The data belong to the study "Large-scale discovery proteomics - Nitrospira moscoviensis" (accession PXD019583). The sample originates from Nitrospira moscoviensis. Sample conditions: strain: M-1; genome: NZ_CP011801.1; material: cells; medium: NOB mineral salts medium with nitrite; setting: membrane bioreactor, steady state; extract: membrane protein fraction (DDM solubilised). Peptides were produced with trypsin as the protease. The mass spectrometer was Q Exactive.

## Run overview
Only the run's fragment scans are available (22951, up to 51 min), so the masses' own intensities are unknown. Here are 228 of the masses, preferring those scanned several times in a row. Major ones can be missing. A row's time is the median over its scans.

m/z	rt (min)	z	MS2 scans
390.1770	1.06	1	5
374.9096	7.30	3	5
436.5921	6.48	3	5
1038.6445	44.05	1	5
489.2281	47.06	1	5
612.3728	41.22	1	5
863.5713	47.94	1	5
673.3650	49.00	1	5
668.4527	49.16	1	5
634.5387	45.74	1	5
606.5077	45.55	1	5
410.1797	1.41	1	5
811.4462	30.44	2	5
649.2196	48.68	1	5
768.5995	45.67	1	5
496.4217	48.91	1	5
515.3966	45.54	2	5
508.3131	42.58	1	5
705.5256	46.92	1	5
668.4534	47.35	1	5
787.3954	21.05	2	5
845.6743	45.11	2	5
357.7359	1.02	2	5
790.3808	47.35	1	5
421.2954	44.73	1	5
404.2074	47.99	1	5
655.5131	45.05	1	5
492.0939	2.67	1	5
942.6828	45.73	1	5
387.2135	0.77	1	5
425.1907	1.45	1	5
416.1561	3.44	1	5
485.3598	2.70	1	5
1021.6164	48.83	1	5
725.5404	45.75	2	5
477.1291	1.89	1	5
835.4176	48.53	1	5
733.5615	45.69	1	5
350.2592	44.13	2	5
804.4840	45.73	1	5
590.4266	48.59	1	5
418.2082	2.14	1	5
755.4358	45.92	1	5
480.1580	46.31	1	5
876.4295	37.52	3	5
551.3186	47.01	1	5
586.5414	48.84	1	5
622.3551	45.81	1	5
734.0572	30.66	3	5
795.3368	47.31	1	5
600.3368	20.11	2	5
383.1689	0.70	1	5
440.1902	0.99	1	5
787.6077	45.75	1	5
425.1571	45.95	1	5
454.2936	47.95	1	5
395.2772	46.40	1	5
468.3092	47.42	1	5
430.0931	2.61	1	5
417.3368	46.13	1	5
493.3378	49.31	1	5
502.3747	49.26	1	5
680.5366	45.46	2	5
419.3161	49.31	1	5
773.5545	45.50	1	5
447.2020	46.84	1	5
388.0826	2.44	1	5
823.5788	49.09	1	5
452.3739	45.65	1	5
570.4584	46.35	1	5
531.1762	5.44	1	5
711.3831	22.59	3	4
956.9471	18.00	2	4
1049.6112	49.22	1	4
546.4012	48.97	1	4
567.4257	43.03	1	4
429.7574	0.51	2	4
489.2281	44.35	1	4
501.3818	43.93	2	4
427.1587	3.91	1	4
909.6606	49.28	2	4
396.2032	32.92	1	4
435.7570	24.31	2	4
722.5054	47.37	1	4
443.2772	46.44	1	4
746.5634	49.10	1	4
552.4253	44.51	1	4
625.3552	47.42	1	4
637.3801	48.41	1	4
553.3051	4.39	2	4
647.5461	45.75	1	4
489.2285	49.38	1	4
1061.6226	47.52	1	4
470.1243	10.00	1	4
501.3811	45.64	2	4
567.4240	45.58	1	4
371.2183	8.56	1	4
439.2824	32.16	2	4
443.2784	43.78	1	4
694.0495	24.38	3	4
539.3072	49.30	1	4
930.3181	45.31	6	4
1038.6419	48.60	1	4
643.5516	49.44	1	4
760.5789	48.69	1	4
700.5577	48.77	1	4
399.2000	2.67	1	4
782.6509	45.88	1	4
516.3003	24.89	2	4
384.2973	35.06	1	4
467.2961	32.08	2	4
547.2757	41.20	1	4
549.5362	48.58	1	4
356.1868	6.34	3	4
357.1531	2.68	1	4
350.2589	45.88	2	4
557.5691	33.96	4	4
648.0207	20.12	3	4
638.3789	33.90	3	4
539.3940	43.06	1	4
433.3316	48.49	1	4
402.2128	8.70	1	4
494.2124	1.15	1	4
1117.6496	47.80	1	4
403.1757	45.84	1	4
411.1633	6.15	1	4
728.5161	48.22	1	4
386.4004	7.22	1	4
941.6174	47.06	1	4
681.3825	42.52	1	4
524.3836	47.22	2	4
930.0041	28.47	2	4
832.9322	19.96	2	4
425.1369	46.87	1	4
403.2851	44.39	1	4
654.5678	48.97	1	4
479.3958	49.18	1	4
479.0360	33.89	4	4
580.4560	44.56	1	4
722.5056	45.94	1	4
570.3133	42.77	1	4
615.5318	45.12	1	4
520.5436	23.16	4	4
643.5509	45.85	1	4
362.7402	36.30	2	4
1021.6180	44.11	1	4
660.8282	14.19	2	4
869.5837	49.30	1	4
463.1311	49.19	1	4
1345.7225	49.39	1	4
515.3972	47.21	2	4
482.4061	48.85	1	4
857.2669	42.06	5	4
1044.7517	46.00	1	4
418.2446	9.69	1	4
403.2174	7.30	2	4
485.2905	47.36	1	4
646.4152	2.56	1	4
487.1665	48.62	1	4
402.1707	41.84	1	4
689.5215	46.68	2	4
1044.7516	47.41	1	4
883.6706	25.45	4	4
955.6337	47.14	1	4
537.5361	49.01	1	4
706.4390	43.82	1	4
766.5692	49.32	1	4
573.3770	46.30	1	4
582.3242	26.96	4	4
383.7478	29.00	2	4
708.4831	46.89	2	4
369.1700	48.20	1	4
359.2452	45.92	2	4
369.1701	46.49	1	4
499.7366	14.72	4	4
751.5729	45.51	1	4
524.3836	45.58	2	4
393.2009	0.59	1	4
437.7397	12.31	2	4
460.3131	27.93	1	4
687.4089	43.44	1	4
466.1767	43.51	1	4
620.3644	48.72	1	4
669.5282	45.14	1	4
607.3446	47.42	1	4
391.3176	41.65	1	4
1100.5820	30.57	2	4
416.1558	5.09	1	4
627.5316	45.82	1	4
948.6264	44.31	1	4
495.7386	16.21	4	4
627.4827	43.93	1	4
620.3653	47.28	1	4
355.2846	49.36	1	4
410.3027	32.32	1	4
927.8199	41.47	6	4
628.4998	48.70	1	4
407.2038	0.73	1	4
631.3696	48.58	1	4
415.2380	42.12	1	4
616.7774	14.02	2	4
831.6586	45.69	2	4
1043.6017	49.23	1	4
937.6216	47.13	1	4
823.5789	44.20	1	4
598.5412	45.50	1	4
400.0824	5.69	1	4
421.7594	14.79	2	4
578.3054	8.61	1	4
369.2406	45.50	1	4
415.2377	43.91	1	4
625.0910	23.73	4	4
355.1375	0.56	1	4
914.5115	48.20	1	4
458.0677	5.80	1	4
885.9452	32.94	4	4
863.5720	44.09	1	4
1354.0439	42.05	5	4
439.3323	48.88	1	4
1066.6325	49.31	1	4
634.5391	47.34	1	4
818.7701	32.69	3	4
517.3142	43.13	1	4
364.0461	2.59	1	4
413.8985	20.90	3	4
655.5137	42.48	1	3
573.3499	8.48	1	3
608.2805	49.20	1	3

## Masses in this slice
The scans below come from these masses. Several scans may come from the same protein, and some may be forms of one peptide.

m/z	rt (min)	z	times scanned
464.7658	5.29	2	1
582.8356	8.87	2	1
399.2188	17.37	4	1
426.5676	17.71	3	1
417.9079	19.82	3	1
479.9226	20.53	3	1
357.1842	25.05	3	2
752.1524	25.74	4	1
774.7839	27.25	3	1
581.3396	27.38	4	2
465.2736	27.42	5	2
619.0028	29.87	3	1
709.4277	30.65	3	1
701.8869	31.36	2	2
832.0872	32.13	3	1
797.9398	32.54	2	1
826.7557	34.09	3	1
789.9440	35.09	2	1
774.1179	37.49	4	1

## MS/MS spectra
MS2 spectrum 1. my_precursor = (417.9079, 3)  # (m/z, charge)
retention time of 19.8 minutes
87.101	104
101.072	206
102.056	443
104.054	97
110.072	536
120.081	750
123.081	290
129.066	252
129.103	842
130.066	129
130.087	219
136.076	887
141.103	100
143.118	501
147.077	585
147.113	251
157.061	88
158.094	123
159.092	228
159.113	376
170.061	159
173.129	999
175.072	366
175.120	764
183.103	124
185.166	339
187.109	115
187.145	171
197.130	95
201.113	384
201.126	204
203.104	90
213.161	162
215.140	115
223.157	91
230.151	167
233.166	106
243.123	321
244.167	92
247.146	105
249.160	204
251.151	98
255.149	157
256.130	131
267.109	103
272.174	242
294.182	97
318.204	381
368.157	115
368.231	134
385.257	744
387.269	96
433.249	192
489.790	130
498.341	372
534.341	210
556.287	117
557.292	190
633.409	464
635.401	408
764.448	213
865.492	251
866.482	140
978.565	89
What each peak is:
- 102.056: imm E
- 110.072: imm H
- 147.077: a2
- 157.061: b2-H2O
- 158.094: y1-NH3
- 175.072: b2
- 175.120: y1
- 256.130: b3-H2O
- 318.204: y5(2+)
- 368.157: internal-TEH
- 368.231: y3-NH3
- 385.257: y3
- 433.249: y7(2+)
- 489.790: y8(2+)
- 498.341: y4
- 635.401: y5
- 764.448: y6
- 865.492: y7
Hits:
- SSVLTEHLPIR [0.99]
Source protein: Vitamin B12-dependent ribonucleotide reductase (nrdJ, A0A0K2GCN6)

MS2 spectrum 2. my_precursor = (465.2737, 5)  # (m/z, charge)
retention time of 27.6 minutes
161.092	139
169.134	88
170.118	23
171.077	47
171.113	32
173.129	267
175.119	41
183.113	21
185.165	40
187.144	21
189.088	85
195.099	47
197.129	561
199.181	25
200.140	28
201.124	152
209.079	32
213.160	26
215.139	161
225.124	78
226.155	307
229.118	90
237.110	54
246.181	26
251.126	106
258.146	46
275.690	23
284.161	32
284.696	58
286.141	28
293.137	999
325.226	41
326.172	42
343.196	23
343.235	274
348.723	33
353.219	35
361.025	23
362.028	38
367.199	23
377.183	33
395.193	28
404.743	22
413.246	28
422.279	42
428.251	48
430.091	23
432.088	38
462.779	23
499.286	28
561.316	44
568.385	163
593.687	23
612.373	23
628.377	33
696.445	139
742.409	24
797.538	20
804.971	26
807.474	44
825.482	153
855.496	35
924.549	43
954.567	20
What each peak is:
- 215.139: a2
- 225.124: b2-H2O
- 246.181: y2
- 258.146: internal-SLG
- 284.696: y5(2+)
- 286.141: internal-VEG
- 325.226: y3-H2O
- 326.172: b3-H2O
- 343.235: y3
- 348.723: y7(2+)
- 413.246: y8(2+)
- 422.279: internal-PKPV
- 428.251: internal-GLKE
- 462.779: y9(2+)
- 568.385: y5
- 593.687: y17(3+)
- 696.445: y7
- 804.971: y15(2+)
- 807.474: y8-H2O
- 825.482: y8
- 924.549: y9
Hits:
- ELTSLGLKEAKDLVEGAPKPVK [0.90]
Source protein: Multifunctional fusion protein (rplJL, A0A0K2G9H7)

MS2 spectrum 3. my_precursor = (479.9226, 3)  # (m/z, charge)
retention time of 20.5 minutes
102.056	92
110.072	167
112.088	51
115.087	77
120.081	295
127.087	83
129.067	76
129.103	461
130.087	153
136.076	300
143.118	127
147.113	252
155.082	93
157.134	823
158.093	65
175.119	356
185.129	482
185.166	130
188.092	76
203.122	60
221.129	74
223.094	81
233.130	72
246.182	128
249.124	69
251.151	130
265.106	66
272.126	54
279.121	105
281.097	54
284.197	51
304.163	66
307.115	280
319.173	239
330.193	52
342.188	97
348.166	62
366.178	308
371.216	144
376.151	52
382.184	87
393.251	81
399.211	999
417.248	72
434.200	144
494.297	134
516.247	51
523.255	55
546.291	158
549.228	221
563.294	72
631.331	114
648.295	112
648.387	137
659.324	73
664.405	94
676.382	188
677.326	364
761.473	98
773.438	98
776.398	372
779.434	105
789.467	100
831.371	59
What each peak is:
- 112.088: imm R-NH3
- 120.081: imm F
- 129.103: y1-H2O
- 130.087: y1-NH3
- 136.076: imm Y
- 147.113: y1
- 246.182: y2
- 342.188: b3
- 371.216: a4
- 376.151: internal-PYD
- 382.184: b4-NH3
- 393.251: y3
- 399.211: b4
- 494.297: y4
- 523.255: b10(2+)
- 631.331: a6
- 659.324: b6
- 664.405: y6
- 779.434: y7
- 831.371: b8
Hits:
- RGQGPYDGLTFVK [0.99]
Source protein: Vitamin B12-dependent ribonucleotide reductase (nrdJ, A0A0K2GCN6)

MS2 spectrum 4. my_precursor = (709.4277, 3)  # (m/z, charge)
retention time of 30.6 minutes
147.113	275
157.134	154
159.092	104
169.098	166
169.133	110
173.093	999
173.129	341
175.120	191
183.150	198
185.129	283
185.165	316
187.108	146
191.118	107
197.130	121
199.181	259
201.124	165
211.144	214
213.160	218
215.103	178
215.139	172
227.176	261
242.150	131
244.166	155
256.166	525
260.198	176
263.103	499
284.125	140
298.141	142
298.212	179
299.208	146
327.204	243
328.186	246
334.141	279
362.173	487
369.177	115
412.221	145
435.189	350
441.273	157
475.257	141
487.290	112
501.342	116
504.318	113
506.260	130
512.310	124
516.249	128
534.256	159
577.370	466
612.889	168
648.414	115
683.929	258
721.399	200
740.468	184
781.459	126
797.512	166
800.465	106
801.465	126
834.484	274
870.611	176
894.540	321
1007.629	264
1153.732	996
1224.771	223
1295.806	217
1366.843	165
What each peak is:
- 147.113: y1
- 173.093: b2
- 256.166: internal-LAA
- 260.198: y2
- 284.125: internal-PAD
- 298.212: internal-ILA
- 327.204: internal-LAAA
- 328.186: internal-DVI
- 334.141: internal-AFD
- 362.173: internal-FDV
- 412.221: internal-PADK
- 435.189: b4
- 441.273: internal-DVIL
- 475.257: internal-FDVI
- 501.342: y4
- 506.260: a5
- 516.249: b5-H2O
- 534.256: b5
- 577.370: y10(2+)
- 612.889: y11(2+)
- 648.414: y12(2+)
- 683.929: y13(2+)
- 740.468: y14(2+)
- 870.611: y7
- 1153.732: y10
- 1224.771: y11
- 1295.806: y12
- 1366.843: y13
Hits:
- TAFDVILAAAPADKKIQIIK [0.99]
Source protein: Multifunctional fusion protein (rplJL, A0A0K2G9H7)

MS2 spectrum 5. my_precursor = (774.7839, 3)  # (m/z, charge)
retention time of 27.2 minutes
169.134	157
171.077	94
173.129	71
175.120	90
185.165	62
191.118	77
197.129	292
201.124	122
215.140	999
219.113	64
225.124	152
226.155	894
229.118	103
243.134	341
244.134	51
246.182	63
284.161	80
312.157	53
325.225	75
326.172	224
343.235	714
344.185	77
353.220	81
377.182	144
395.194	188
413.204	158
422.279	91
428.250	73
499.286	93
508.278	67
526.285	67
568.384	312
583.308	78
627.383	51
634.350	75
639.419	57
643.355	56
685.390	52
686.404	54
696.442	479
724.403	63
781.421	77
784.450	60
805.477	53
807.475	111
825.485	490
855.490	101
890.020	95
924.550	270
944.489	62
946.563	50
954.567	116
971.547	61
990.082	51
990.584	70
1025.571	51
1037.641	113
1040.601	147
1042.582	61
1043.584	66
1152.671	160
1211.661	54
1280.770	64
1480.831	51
The same neutral mass as scan 2, at another charge and at about the same time. The peaks in common include that scan's y2, y3, y5, y7, y8 and y9.
What each peak is:
- 169.134: internal-PV-CO
- 173.129: internal-SL-CO
- 197.129: internal-PV
- 201.124: internal-SL
- 215.140: a2
- 225.124: b2-H2O
- 226.155: internal-PK
- 229.118: internal-DL
- 243.134: b2
- 246.182: y2
- 325.225: y3-H2O
- 326.172: b3-H2O
- 343.235: y3
- 344.185: b3
- 413.204: b4-H2O
- 422.279: internal-PKPV
- 428.250: internal-GLKE
- 526.285: b5-H2O
- 568.384: y5
- 583.308: b6-H2O
- 634.350: b12-H2O(2+)
- 639.419: y6
- 643.355: b12(2+)
- 696.442: y7
- 807.475: y8-H2O
- 825.485: y8
- 890.020: y17(2+)
- 924.550: y9
- 946.563: y18(2+)
- 971.547: b9
- 990.082: y19(2+)
- 990.584: y19(2+) M+1
- 1037.641: y10
- 1040.601: y20(2+)
- 1042.582: b10
- 1043.584: b10 M+1
- 1152.671: y11
- 1280.770: y12
- 1480.831: y14
Hits:
- ELTSLGLKEAKDLVEGAPKPVK [0.99]
Source protein: Multifunctional fusion protein (rplJL, A0A0K2G9H7)

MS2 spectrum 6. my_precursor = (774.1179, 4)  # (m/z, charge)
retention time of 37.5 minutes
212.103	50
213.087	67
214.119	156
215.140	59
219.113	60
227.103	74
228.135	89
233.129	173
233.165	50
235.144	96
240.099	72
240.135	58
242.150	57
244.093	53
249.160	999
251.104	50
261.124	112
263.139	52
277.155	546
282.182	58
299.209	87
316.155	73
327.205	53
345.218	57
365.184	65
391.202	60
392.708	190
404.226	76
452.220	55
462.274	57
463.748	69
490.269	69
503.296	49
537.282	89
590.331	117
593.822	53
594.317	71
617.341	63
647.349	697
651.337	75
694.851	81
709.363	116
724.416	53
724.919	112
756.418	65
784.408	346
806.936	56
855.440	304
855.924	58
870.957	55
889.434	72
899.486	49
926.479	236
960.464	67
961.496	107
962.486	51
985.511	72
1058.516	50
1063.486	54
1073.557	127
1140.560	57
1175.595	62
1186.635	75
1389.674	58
What each peak is: no assignments
Hits: unassigned

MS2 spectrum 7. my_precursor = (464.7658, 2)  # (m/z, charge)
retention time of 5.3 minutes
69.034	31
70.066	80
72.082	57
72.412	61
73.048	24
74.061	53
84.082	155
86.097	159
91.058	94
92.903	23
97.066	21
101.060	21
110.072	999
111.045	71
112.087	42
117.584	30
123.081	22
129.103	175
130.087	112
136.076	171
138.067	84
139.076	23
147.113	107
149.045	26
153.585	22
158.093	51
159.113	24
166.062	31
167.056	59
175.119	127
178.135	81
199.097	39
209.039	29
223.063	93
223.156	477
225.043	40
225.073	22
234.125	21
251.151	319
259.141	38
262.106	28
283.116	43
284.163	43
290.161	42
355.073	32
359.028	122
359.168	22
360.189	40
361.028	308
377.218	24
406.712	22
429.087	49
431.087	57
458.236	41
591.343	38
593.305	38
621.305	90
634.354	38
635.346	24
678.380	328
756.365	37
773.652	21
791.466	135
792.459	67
What each peak is:
- 74.061: imm T
- 86.097: imm L/I
- 110.072: imm H
- 112.087: imm R-NH3
- 158.093: y1-NH3
- 175.119: y1
- 223.156: a2
- 251.151: b2
- 259.141: y2-NH3
- 360.189: y3-NH3
- 377.218: y3
- 591.343: y5
- 635.346: b6-H2O
- 678.380: y6
- 791.466: y7
Hits:
- HLSTITTR [0.99]
Source protein: 7,8-dihydroneopterin aldolase (NITMOv2_1436, A0A0K2GA86)

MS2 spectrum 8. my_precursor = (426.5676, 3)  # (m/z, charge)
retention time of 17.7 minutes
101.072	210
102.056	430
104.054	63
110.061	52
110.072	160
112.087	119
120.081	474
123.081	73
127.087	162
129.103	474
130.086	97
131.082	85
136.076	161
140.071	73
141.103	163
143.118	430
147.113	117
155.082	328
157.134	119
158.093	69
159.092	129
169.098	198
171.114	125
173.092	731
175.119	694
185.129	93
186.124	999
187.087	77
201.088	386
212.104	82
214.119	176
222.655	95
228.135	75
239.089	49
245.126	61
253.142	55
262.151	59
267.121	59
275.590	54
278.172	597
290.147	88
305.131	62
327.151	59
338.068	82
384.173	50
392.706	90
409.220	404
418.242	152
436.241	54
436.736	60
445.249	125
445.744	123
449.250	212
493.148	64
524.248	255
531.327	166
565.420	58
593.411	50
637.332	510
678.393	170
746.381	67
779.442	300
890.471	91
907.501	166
What each peak is:
- 101.072: imm Q
- 102.056: imm E
- 112.087: imm R-NH3
- 120.081: imm F
- 158.093: y1-NH3
- 173.092: a2
- 175.119: y1
- 201.088: b2
- 290.147: y2
- 418.242: y3
- 445.249: y7-H2O(2+)
- 445.744: y7-NH3(2+)
- 531.327: y4
- 678.393: y5
- 779.442: y6
- 890.471: y7-NH3
- 907.501: y7
Hits:
- AEAVQTFLKDR [0.99]
Source protein: Proteasome subunit alpha (prcA, A0A0K2GH61)

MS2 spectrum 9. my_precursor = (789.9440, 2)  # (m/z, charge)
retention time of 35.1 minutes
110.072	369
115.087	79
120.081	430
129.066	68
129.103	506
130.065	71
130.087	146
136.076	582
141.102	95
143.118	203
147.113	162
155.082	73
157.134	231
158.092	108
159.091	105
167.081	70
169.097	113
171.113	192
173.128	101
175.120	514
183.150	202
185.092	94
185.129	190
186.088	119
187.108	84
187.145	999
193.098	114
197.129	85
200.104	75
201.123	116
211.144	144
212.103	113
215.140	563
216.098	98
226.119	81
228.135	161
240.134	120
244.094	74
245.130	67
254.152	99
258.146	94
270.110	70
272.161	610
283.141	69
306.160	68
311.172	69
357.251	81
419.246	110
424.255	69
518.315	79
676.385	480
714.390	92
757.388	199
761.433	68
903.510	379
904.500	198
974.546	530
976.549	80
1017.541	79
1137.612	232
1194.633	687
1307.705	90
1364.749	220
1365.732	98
What each peak is:
- 136.076: imm Y
- 143.118: internal-LG-CO
- 158.092: y1-NH3
- 171.113: internal-LG
- 173.128: internal-TV-CO
- 175.120: y1
- 186.088: internal-AN
- 187.145: a2
- 197.129: b2-H2O
- 201.123: internal-TV
- 215.140: b2
- 228.135: internal-NL
- 240.134: internal-GTV-H2O
- 245.130: internal-LM
- 254.152: b3-H2O
- 258.146: internal-GTV
- 272.161: b3
- 306.160: y2
- 419.246: y3
- 424.255: b5-H2O
- 518.315: y4
- 676.385: y6
- 903.510: b9
- 974.546: y9
- 1137.612: y10
- 1194.633: y11
- 1307.705: y12
- 1364.749: y13
Hits:
- TLGLGYANLGTVLMR [0.90]
Source protein: Vitamin B12-dependent ribonucleotide reductase (nrdJ, A0A0K2GCN6)

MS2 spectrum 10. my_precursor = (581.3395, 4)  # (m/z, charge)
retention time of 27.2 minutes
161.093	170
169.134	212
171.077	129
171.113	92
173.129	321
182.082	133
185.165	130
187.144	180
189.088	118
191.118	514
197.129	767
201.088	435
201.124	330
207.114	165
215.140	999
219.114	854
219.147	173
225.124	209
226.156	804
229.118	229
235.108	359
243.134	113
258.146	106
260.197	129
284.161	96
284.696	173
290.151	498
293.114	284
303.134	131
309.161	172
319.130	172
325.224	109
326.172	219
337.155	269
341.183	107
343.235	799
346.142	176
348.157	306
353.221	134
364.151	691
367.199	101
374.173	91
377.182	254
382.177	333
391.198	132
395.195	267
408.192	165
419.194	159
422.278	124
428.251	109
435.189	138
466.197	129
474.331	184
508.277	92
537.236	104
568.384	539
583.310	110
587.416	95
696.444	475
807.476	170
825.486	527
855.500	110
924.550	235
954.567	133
Same neutral mass as scan 5, in a different charge state and at about the same time. The peaks in common include that scan's b2, y3, y5, y7, y8 and y9.
What each peak is:
- 215.140: a2
- 225.124: b2-H2O
- 243.134: b2
- 258.146: internal-SLG
- 284.696: y5(2+)
- 325.224: y3-H2O
- 326.172: b3-H2O
- 343.235: y3
- 422.278: internal-PKPV
- 428.251: internal-GLKE
- 568.384: y5
- 583.310: b6-H2O
- 696.444: y7
- 807.476: y8-H2O
- 825.486: y8
- 924.550: y9
Hits:
- ELTSLGLKEAKDLVEGAPKPVK [0.90]
Source protein: Multifunctional fusion protein (rplJL, A0A0K2G9H7)

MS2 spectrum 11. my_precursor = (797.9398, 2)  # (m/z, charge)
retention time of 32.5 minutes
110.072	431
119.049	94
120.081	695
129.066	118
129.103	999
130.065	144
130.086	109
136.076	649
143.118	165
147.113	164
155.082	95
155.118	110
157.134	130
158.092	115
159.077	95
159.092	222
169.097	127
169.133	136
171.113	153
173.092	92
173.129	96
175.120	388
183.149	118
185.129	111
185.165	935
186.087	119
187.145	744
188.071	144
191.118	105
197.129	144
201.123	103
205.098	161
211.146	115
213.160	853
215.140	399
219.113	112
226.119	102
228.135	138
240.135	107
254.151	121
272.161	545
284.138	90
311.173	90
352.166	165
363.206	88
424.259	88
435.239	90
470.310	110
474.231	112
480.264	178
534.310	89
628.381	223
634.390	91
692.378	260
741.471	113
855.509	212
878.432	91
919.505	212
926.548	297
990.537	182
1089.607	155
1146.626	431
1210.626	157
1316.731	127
Compared with scan 9, the neutral mass is about 15.99 Da heavier. Recurring here: scan 9's b2, b3 and y1. Shifted by that mass: that scan's y3 to 435.239, y4 to 534.310, y6 to 692.378, y9 to 990.537, y11 to 1210.626.
What each peak is:
- 136.076: imm Y
- 158.092: y1-NH3
- 175.120: y1
- 187.145: a2
- 197.129: b2-H2O
- 215.140: b2
- 228.135: internal-GLG
- 254.151: b3-H2O
- 272.161: b3
- 424.259: b5-H2O
- 435.239: y3
- 470.310: y4-CH4SO
- 534.310: y4
- 628.381: y6-CH4SO
- 692.378: y6
- 855.509: y8-CH4SO
- 919.505: y8
- 926.548: y9-CH4SO
- 990.537: y9
- 1089.607: y10-CH4SO
- 1146.626: y11-CH4SO
- 1210.626: y11
- 1316.731: y13-CH4SO
Hits:
- TLGLGYANLGTVLM(ox)R [0.99]
Source protein: Vitamin B12-dependent ribonucleotide reductase (nrdJ, A0A0K2GCN6)

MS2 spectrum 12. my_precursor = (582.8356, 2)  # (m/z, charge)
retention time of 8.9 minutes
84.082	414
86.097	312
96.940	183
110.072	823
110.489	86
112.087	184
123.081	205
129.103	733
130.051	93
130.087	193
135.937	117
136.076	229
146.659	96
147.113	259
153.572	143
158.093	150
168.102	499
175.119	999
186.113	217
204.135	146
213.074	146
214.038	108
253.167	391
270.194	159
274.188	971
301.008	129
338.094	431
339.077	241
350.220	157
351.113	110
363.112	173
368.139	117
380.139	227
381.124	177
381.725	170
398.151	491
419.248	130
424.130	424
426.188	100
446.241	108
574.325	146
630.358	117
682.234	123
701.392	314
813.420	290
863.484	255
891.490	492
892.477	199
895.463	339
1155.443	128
What each peak is:
- 86.097: imm L/I
- 110.072: imm H
- 112.087: imm R-NH3
- 158.093: y1-NH3
- 175.119: y1
- 253.167: b2-NH3
- 270.194: b2
- 274.188: y2
- 381.725: b7(2+)
- 446.241: b8(2+)
- 574.325: p-NH3(2+)
- 630.358: y5
- 701.392: y6
- 863.484: a8
- 891.490: b8
- 895.463: y8
Hits:
- LRGHALNEVR [0.99]
Source protein: Toluene transporter subunit: ATP-binding component of ABC superfamily (yrbF, A0A0K2G874)

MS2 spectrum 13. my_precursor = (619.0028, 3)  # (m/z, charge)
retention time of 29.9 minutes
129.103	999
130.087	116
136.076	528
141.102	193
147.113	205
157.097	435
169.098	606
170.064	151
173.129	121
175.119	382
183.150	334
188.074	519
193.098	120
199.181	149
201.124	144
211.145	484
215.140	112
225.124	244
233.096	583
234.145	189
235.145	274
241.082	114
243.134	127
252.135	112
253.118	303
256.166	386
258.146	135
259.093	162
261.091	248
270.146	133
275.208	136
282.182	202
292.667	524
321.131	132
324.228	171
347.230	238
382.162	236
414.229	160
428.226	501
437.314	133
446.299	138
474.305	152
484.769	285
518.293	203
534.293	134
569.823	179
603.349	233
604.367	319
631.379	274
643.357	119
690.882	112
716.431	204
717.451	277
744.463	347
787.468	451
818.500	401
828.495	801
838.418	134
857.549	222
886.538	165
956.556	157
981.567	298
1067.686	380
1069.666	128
What each peak is: no assignments
Hits: not identified
Some peaks fit a peptide that may have been co-isolated: GVVYTLSAVLSK (2+), giving y1 147.113, b2 157.097, y2 234.145, b3 256.166, y3 347.230, y4 446.299, y6 604.367, y7 717.451, y8 818.500, y9 981.567

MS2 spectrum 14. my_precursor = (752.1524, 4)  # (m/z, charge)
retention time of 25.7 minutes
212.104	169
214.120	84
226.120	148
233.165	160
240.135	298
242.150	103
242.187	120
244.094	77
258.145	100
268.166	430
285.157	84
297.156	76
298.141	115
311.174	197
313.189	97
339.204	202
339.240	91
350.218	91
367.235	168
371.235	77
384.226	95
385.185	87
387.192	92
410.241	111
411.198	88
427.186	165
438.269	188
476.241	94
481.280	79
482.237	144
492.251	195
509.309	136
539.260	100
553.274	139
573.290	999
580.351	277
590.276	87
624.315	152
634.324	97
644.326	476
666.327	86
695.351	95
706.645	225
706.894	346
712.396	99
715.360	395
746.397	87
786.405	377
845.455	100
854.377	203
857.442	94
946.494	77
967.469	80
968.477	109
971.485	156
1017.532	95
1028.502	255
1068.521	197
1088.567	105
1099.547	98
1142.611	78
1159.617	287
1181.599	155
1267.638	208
What each peak is:
- 214.120: internal-AAA
- 240.135: internal-AAP
- 242.150: internal-AVA
- 244.094: internal-EN
- 258.145: y2-H2O
- 268.166: internal-APV
- 285.157: internal-AAAA
- 297.156: internal-PAAG
- 298.141: internal-PAE
- 311.174: internal-AAAP
- 313.189: internal-AVAA
- 339.204: internal-AAPV
- 367.235: internal-PVAV
- 385.185: y8-NH3(2+)
- 387.192: y3-H2O
- 411.198: internal-PAAGGG
- 427.186: internal-PAEE
- 476.241: y4
- 509.309: internal-PVAVAA
- 573.290: y5
- 634.324: y15(2+)
- 644.326: y6
- 715.360: y7
- 746.397: b7
- 786.405: y8
- 845.455: b8
- 857.442: y9
- 946.494: b9
- 971.485: y11
- 1017.532: b10
- 1028.502: y12
- 1088.567: b11
- 1099.547: y13
- 1142.611: b12-NH3
- 1159.617: b12
- 1267.638: y15
Hits:
- GLENKFGVTAAAPVAVAAAPAAGGGAAAAPAEEK [0.90]
Source protein: Multifunctional fusion protein (rplJL, A0A0K2G9H7)

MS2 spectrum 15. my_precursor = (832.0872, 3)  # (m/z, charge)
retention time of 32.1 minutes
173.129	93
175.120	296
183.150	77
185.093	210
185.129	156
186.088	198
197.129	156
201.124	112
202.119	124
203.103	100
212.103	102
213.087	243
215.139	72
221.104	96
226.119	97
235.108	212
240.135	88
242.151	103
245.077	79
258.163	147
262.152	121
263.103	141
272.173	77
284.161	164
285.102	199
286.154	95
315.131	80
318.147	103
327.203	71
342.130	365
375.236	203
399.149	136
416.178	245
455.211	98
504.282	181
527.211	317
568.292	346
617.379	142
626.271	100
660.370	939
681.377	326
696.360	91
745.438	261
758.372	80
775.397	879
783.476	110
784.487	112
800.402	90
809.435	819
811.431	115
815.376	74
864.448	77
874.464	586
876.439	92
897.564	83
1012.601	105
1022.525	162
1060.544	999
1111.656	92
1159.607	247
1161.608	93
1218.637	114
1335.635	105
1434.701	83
What each peak is:
- 173.129: internal-IS-CO
- 175.120: y1
- 185.093: internal-PD-CO
- 186.088: internal-GQ
- 201.124: internal-IS
- 213.087: internal-PD
- 221.104: b2-CH4SO
- 226.119: internal-QP
- 242.151: internal-LQ
- 245.077: internal-DE
- 258.163: internal-VW-CO
- 262.152: y2
- 285.102: b2
- 286.154: internal-VW
- 315.131: internal-EGQ
- 318.147: internal-M(ox)IG
- 342.130: internal-PDE
- 375.236: y3
- 399.149: internal-PDEG
- 455.211: b4
- 504.282: y4
- 527.211: internal-PDEGQ
- 568.292: b5
- 617.379: b6-CH4SO
- 660.370: y6
- 681.377: b6
- 745.438: b7-CH4SO
- 758.372: y7-NH3
- 775.397: y7
- 809.435: b7
- 874.464: y8
- 1060.544: y9
- 1159.607: y10
- 1335.635: b12
- 1434.701: b13
Hits:
- HM(ox)IGLLQPDEGQVWVDGVEISR [0.99]
Source protein: Toluene transporter subunit: ATP-binding component of ABC superfamily (yrbF, A0A0K2G874)

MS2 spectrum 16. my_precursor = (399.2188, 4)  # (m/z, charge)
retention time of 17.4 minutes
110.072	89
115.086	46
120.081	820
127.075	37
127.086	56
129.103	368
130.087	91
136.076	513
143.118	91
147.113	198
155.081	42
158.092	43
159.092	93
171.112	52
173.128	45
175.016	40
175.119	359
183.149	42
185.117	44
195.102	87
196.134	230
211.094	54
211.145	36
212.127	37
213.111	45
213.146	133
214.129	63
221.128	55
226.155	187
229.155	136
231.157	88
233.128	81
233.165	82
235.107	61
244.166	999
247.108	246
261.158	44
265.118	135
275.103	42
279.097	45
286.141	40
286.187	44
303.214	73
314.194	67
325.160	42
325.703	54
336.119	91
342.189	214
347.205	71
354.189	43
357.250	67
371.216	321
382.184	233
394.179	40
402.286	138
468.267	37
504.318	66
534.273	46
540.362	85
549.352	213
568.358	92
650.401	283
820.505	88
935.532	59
Relative to scan 3, this peptide measures about 156.10 Da heavier. Shared peaks include that scan's b3. Shifted by that mass: scan 3's y1 to 303.214 (y2 here), y2 to 402.286 (y3 here), y3 to 549.352 (y4 here), y4 to 650.401 (y5 here), y6 to 820.505 (y7 here).
What each peak is:
- 120.081: imm F
- 136.076: imm Y
- 158.092: y1-NH3
- 175.119: y1
- 214.129: b2
- 286.141: internal-DGL
- 286.187: y2-NH3
- 303.214: y2
- 314.194: a3
- 325.160: b3-NH3
- 325.703: y5(2+)
- 336.119: internal-YDG
- 342.189: b3
- 382.184: b4-NH3
- 402.286: y3
- 468.267: y8(2+)
- 549.352: y4
- 650.401: y5
- 820.505: y7
- 935.532: y8
Hits:
- RGQGPYDGLTFVKR [0.99]
Source protein: Vitamin B12-dependent ribonucleotide reductase (nrdJ, A0A0K2GCN6)

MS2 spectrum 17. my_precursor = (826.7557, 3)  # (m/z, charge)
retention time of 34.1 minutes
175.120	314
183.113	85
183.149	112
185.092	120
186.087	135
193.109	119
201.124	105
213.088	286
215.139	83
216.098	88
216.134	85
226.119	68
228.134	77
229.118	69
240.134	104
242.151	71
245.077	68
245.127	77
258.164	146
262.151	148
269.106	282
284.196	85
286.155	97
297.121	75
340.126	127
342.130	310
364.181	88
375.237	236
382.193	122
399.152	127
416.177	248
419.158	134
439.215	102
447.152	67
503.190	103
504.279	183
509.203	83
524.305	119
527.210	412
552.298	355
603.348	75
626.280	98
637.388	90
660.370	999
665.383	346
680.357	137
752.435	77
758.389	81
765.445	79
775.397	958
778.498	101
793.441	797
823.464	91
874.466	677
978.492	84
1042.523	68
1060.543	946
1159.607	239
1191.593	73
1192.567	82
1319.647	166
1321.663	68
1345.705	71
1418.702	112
Relative to scan 15, this peptide measures about 15.99 Da lighter. Recurring here: scan 15's y2, y3, y4, y6, y7, y8, y9 and y10. Moved by the same mass: that scan's b2 to 269.106, b4 to 439.215, b5 to 552.298, b6 to 665.383, b7 to 793.441.
What each peak is:
- 175.120: y1
- 183.113: internal-IS-H2O
- 185.092: internal-PD-CO
- 186.087: internal-GQ
- 201.124: internal-IS
- 213.088: internal-PD
- 226.119: internal-QP
- 228.134: internal-QV
- 229.118: internal-VE
- 242.151: internal-LQ
- 245.077: internal-DE
- 245.127: y2-NH3
- 262.151: y2
- 269.106: b2
- 284.196: internal-IGL
- 286.155: internal-VW
- 342.130: internal-PDE
- 364.181: b3-H2O
- 375.237: y3
- 382.193: b3
- 399.152: internal-PDEG
- 439.215: b4
- 504.279: y4
- 524.305: a5
- 527.210: internal-PDEGQ
- 552.298: b5
- 603.348: y5
- 626.280: internal-PDEGQV
- 637.388: a6
- 660.370: y6
- 665.383: b6
- 765.445: a7
- 775.397: y7
- 793.441: b7
- 874.466: y8
- 1060.543: y9
- 1159.607: y10
- 1191.593: b11
- 1319.647: b12
- 1418.702: b13
Hits:
- HMIGLLQPDEGQVWVDGVEISR [0.99]
Source protein: Toluene transporter subunit: ATP-binding component of ABC superfamily (yrbF, A0A0K2G874)

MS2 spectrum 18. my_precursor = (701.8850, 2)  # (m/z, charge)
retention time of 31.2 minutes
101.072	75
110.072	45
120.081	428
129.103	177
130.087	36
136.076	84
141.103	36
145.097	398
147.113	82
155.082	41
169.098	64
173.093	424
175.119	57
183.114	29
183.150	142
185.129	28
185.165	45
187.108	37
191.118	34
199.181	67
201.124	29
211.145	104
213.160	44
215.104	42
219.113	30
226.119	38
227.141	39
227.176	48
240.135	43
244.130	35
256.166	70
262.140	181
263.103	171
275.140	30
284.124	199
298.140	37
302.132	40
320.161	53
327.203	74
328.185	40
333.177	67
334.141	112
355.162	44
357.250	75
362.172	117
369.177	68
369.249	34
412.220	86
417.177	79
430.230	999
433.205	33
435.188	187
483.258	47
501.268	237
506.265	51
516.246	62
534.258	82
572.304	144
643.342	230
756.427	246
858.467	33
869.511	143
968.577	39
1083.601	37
Against scan 4, the neutral mass is about 723.51 Da lighter. Recurring here: scan 4's b2, b4, b5 and y1. Moved by the same mass: scan 4's y10 to 430.230 (y4 here), y11 to 501.268 (y5 here), y12 to 572.304 (y6 here), y13 to 643.342 (y7 here).
What each peak is:
- 120.081: imm F
- 129.103: y1-H2O
- 130.087: y1-NH3
- 141.103: internal-AP-CO
- 145.097: a2
- 147.113: y1
- 155.082: b2-H2O
- 169.098: internal-AP
- 173.093: b2
- 185.129: internal-LA
- 185.165: internal-VI-CO
- 187.108: internal-DV-CO
- 191.118: internal-AF-CO
- 199.181: internal-IL-CO
- 213.160: internal-VI
- 215.104: internal-DV
- 219.113: internal-AF
- 227.176: internal-IL
- 240.135: internal-AAP
- 244.130: y2-H2O
- 256.166: internal-LAA
- 262.140: y2
- 263.103: internal-FD
- 284.124: internal-PAD
- 320.161: b3
- 327.203: internal-LAAA
- 328.185: internal-DVI
- 333.177: y3
- 334.141: internal-AFD
- 355.162: internal-APAD
- 362.172: internal-FDV
- 369.249: internal-ILAA
- 412.220: y4-H2O
- 417.177: b4-H2O
- 430.230: y4
- 435.188: b4
- 483.258: y5-H2O
- 501.268: y5
- 506.265: a5
- 516.246: b5-H2O
- 534.258: b5
- 572.304: y6
- 643.342: y7
- 756.427: y8
- 869.511: y9
- 968.577: y10
- 1083.601: y11
Hits:
- TAFDVILAAAPADK [0.99]
Source protein: Multifunctional fusion protein (rplJL, A0A0K2G9H7)

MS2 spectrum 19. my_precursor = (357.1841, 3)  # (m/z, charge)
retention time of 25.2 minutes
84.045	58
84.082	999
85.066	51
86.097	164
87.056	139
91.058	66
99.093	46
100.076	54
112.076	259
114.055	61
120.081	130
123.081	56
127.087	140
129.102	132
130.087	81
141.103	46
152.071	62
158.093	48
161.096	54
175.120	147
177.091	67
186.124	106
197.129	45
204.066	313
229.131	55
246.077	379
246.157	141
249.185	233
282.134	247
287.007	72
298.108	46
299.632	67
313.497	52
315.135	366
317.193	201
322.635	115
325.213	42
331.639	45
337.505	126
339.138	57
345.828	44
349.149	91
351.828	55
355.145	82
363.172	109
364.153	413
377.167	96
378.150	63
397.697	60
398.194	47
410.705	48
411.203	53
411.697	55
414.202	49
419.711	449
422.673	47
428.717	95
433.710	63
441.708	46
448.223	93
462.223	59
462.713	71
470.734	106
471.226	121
What each peak is: no assignments
Hits: not identified

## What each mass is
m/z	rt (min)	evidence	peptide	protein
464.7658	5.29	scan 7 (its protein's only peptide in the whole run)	HLSTITTR	7,8-dihydroneopterin aldolase (A0A0K2GA86) (rests on one peptide)
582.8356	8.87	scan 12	LRGHALNEVR	yrbF
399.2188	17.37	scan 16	RGQGPYDGLTFVKR	nrdJ
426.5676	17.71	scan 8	AEAVQTFLKDR	prcA
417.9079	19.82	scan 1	SSVLTEHLPIR	nrdJ
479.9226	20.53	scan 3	RGQGPYDGLTFVK	nrdJ
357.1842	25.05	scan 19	not assigned	-
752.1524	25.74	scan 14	GLENKFGVTAAAPVAVAAAPAAGGGAAAAPAEEK	rplJL
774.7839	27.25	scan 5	ELTSLGLKEAKDLVEGAPKPVK	rplJL
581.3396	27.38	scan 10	ELTSLGLKEAKDLVEGAPKPVK	rplJL
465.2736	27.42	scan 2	ELTSLGLKEAKDLVEGAPKPVK	rplJL
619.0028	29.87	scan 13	not assigned	-
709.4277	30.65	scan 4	TAFDVILAAAPADKKIQIIK	rplJL
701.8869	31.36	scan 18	TAFDVILAAAPADK	rplJL
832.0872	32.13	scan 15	HM(ox)IGLLQPDEGQVWVDGVEISR	yrbF
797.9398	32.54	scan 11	TLGLGYANLGTVLM(ox)R	nrdJ
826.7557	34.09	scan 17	HMIGLLQPDEGQVWVDGVEISR	yrbF
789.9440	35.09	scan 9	TLGLGYANLGTVLMR	nrdJ
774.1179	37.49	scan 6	not assigned	-

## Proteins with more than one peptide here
- Scans 1, 3, 9, 11 and 16: 4 peptides of Vitamin B12-dependent ribonucleotide reductase (nrdJ, A0A0K2GCN6). These scans cover residues 10-23, 529-543 and 1094-1104 of its 1176 residues.
- Scans 2, 4, 5, 10, 14 and 18: 4 peptides of Multifunctional fusion protein (rplJL, A0A0K2G9H7). These scans cover residues 209-262 and 266-287 of its 312 residues.
- Scans 12, 15 and 17: 2 peptides of Toluene transporter subunit: ATP-binding component of ABC superfamily (yrbF, A0A0K2G874). These scans cover residues 46-77 of its 252 residues.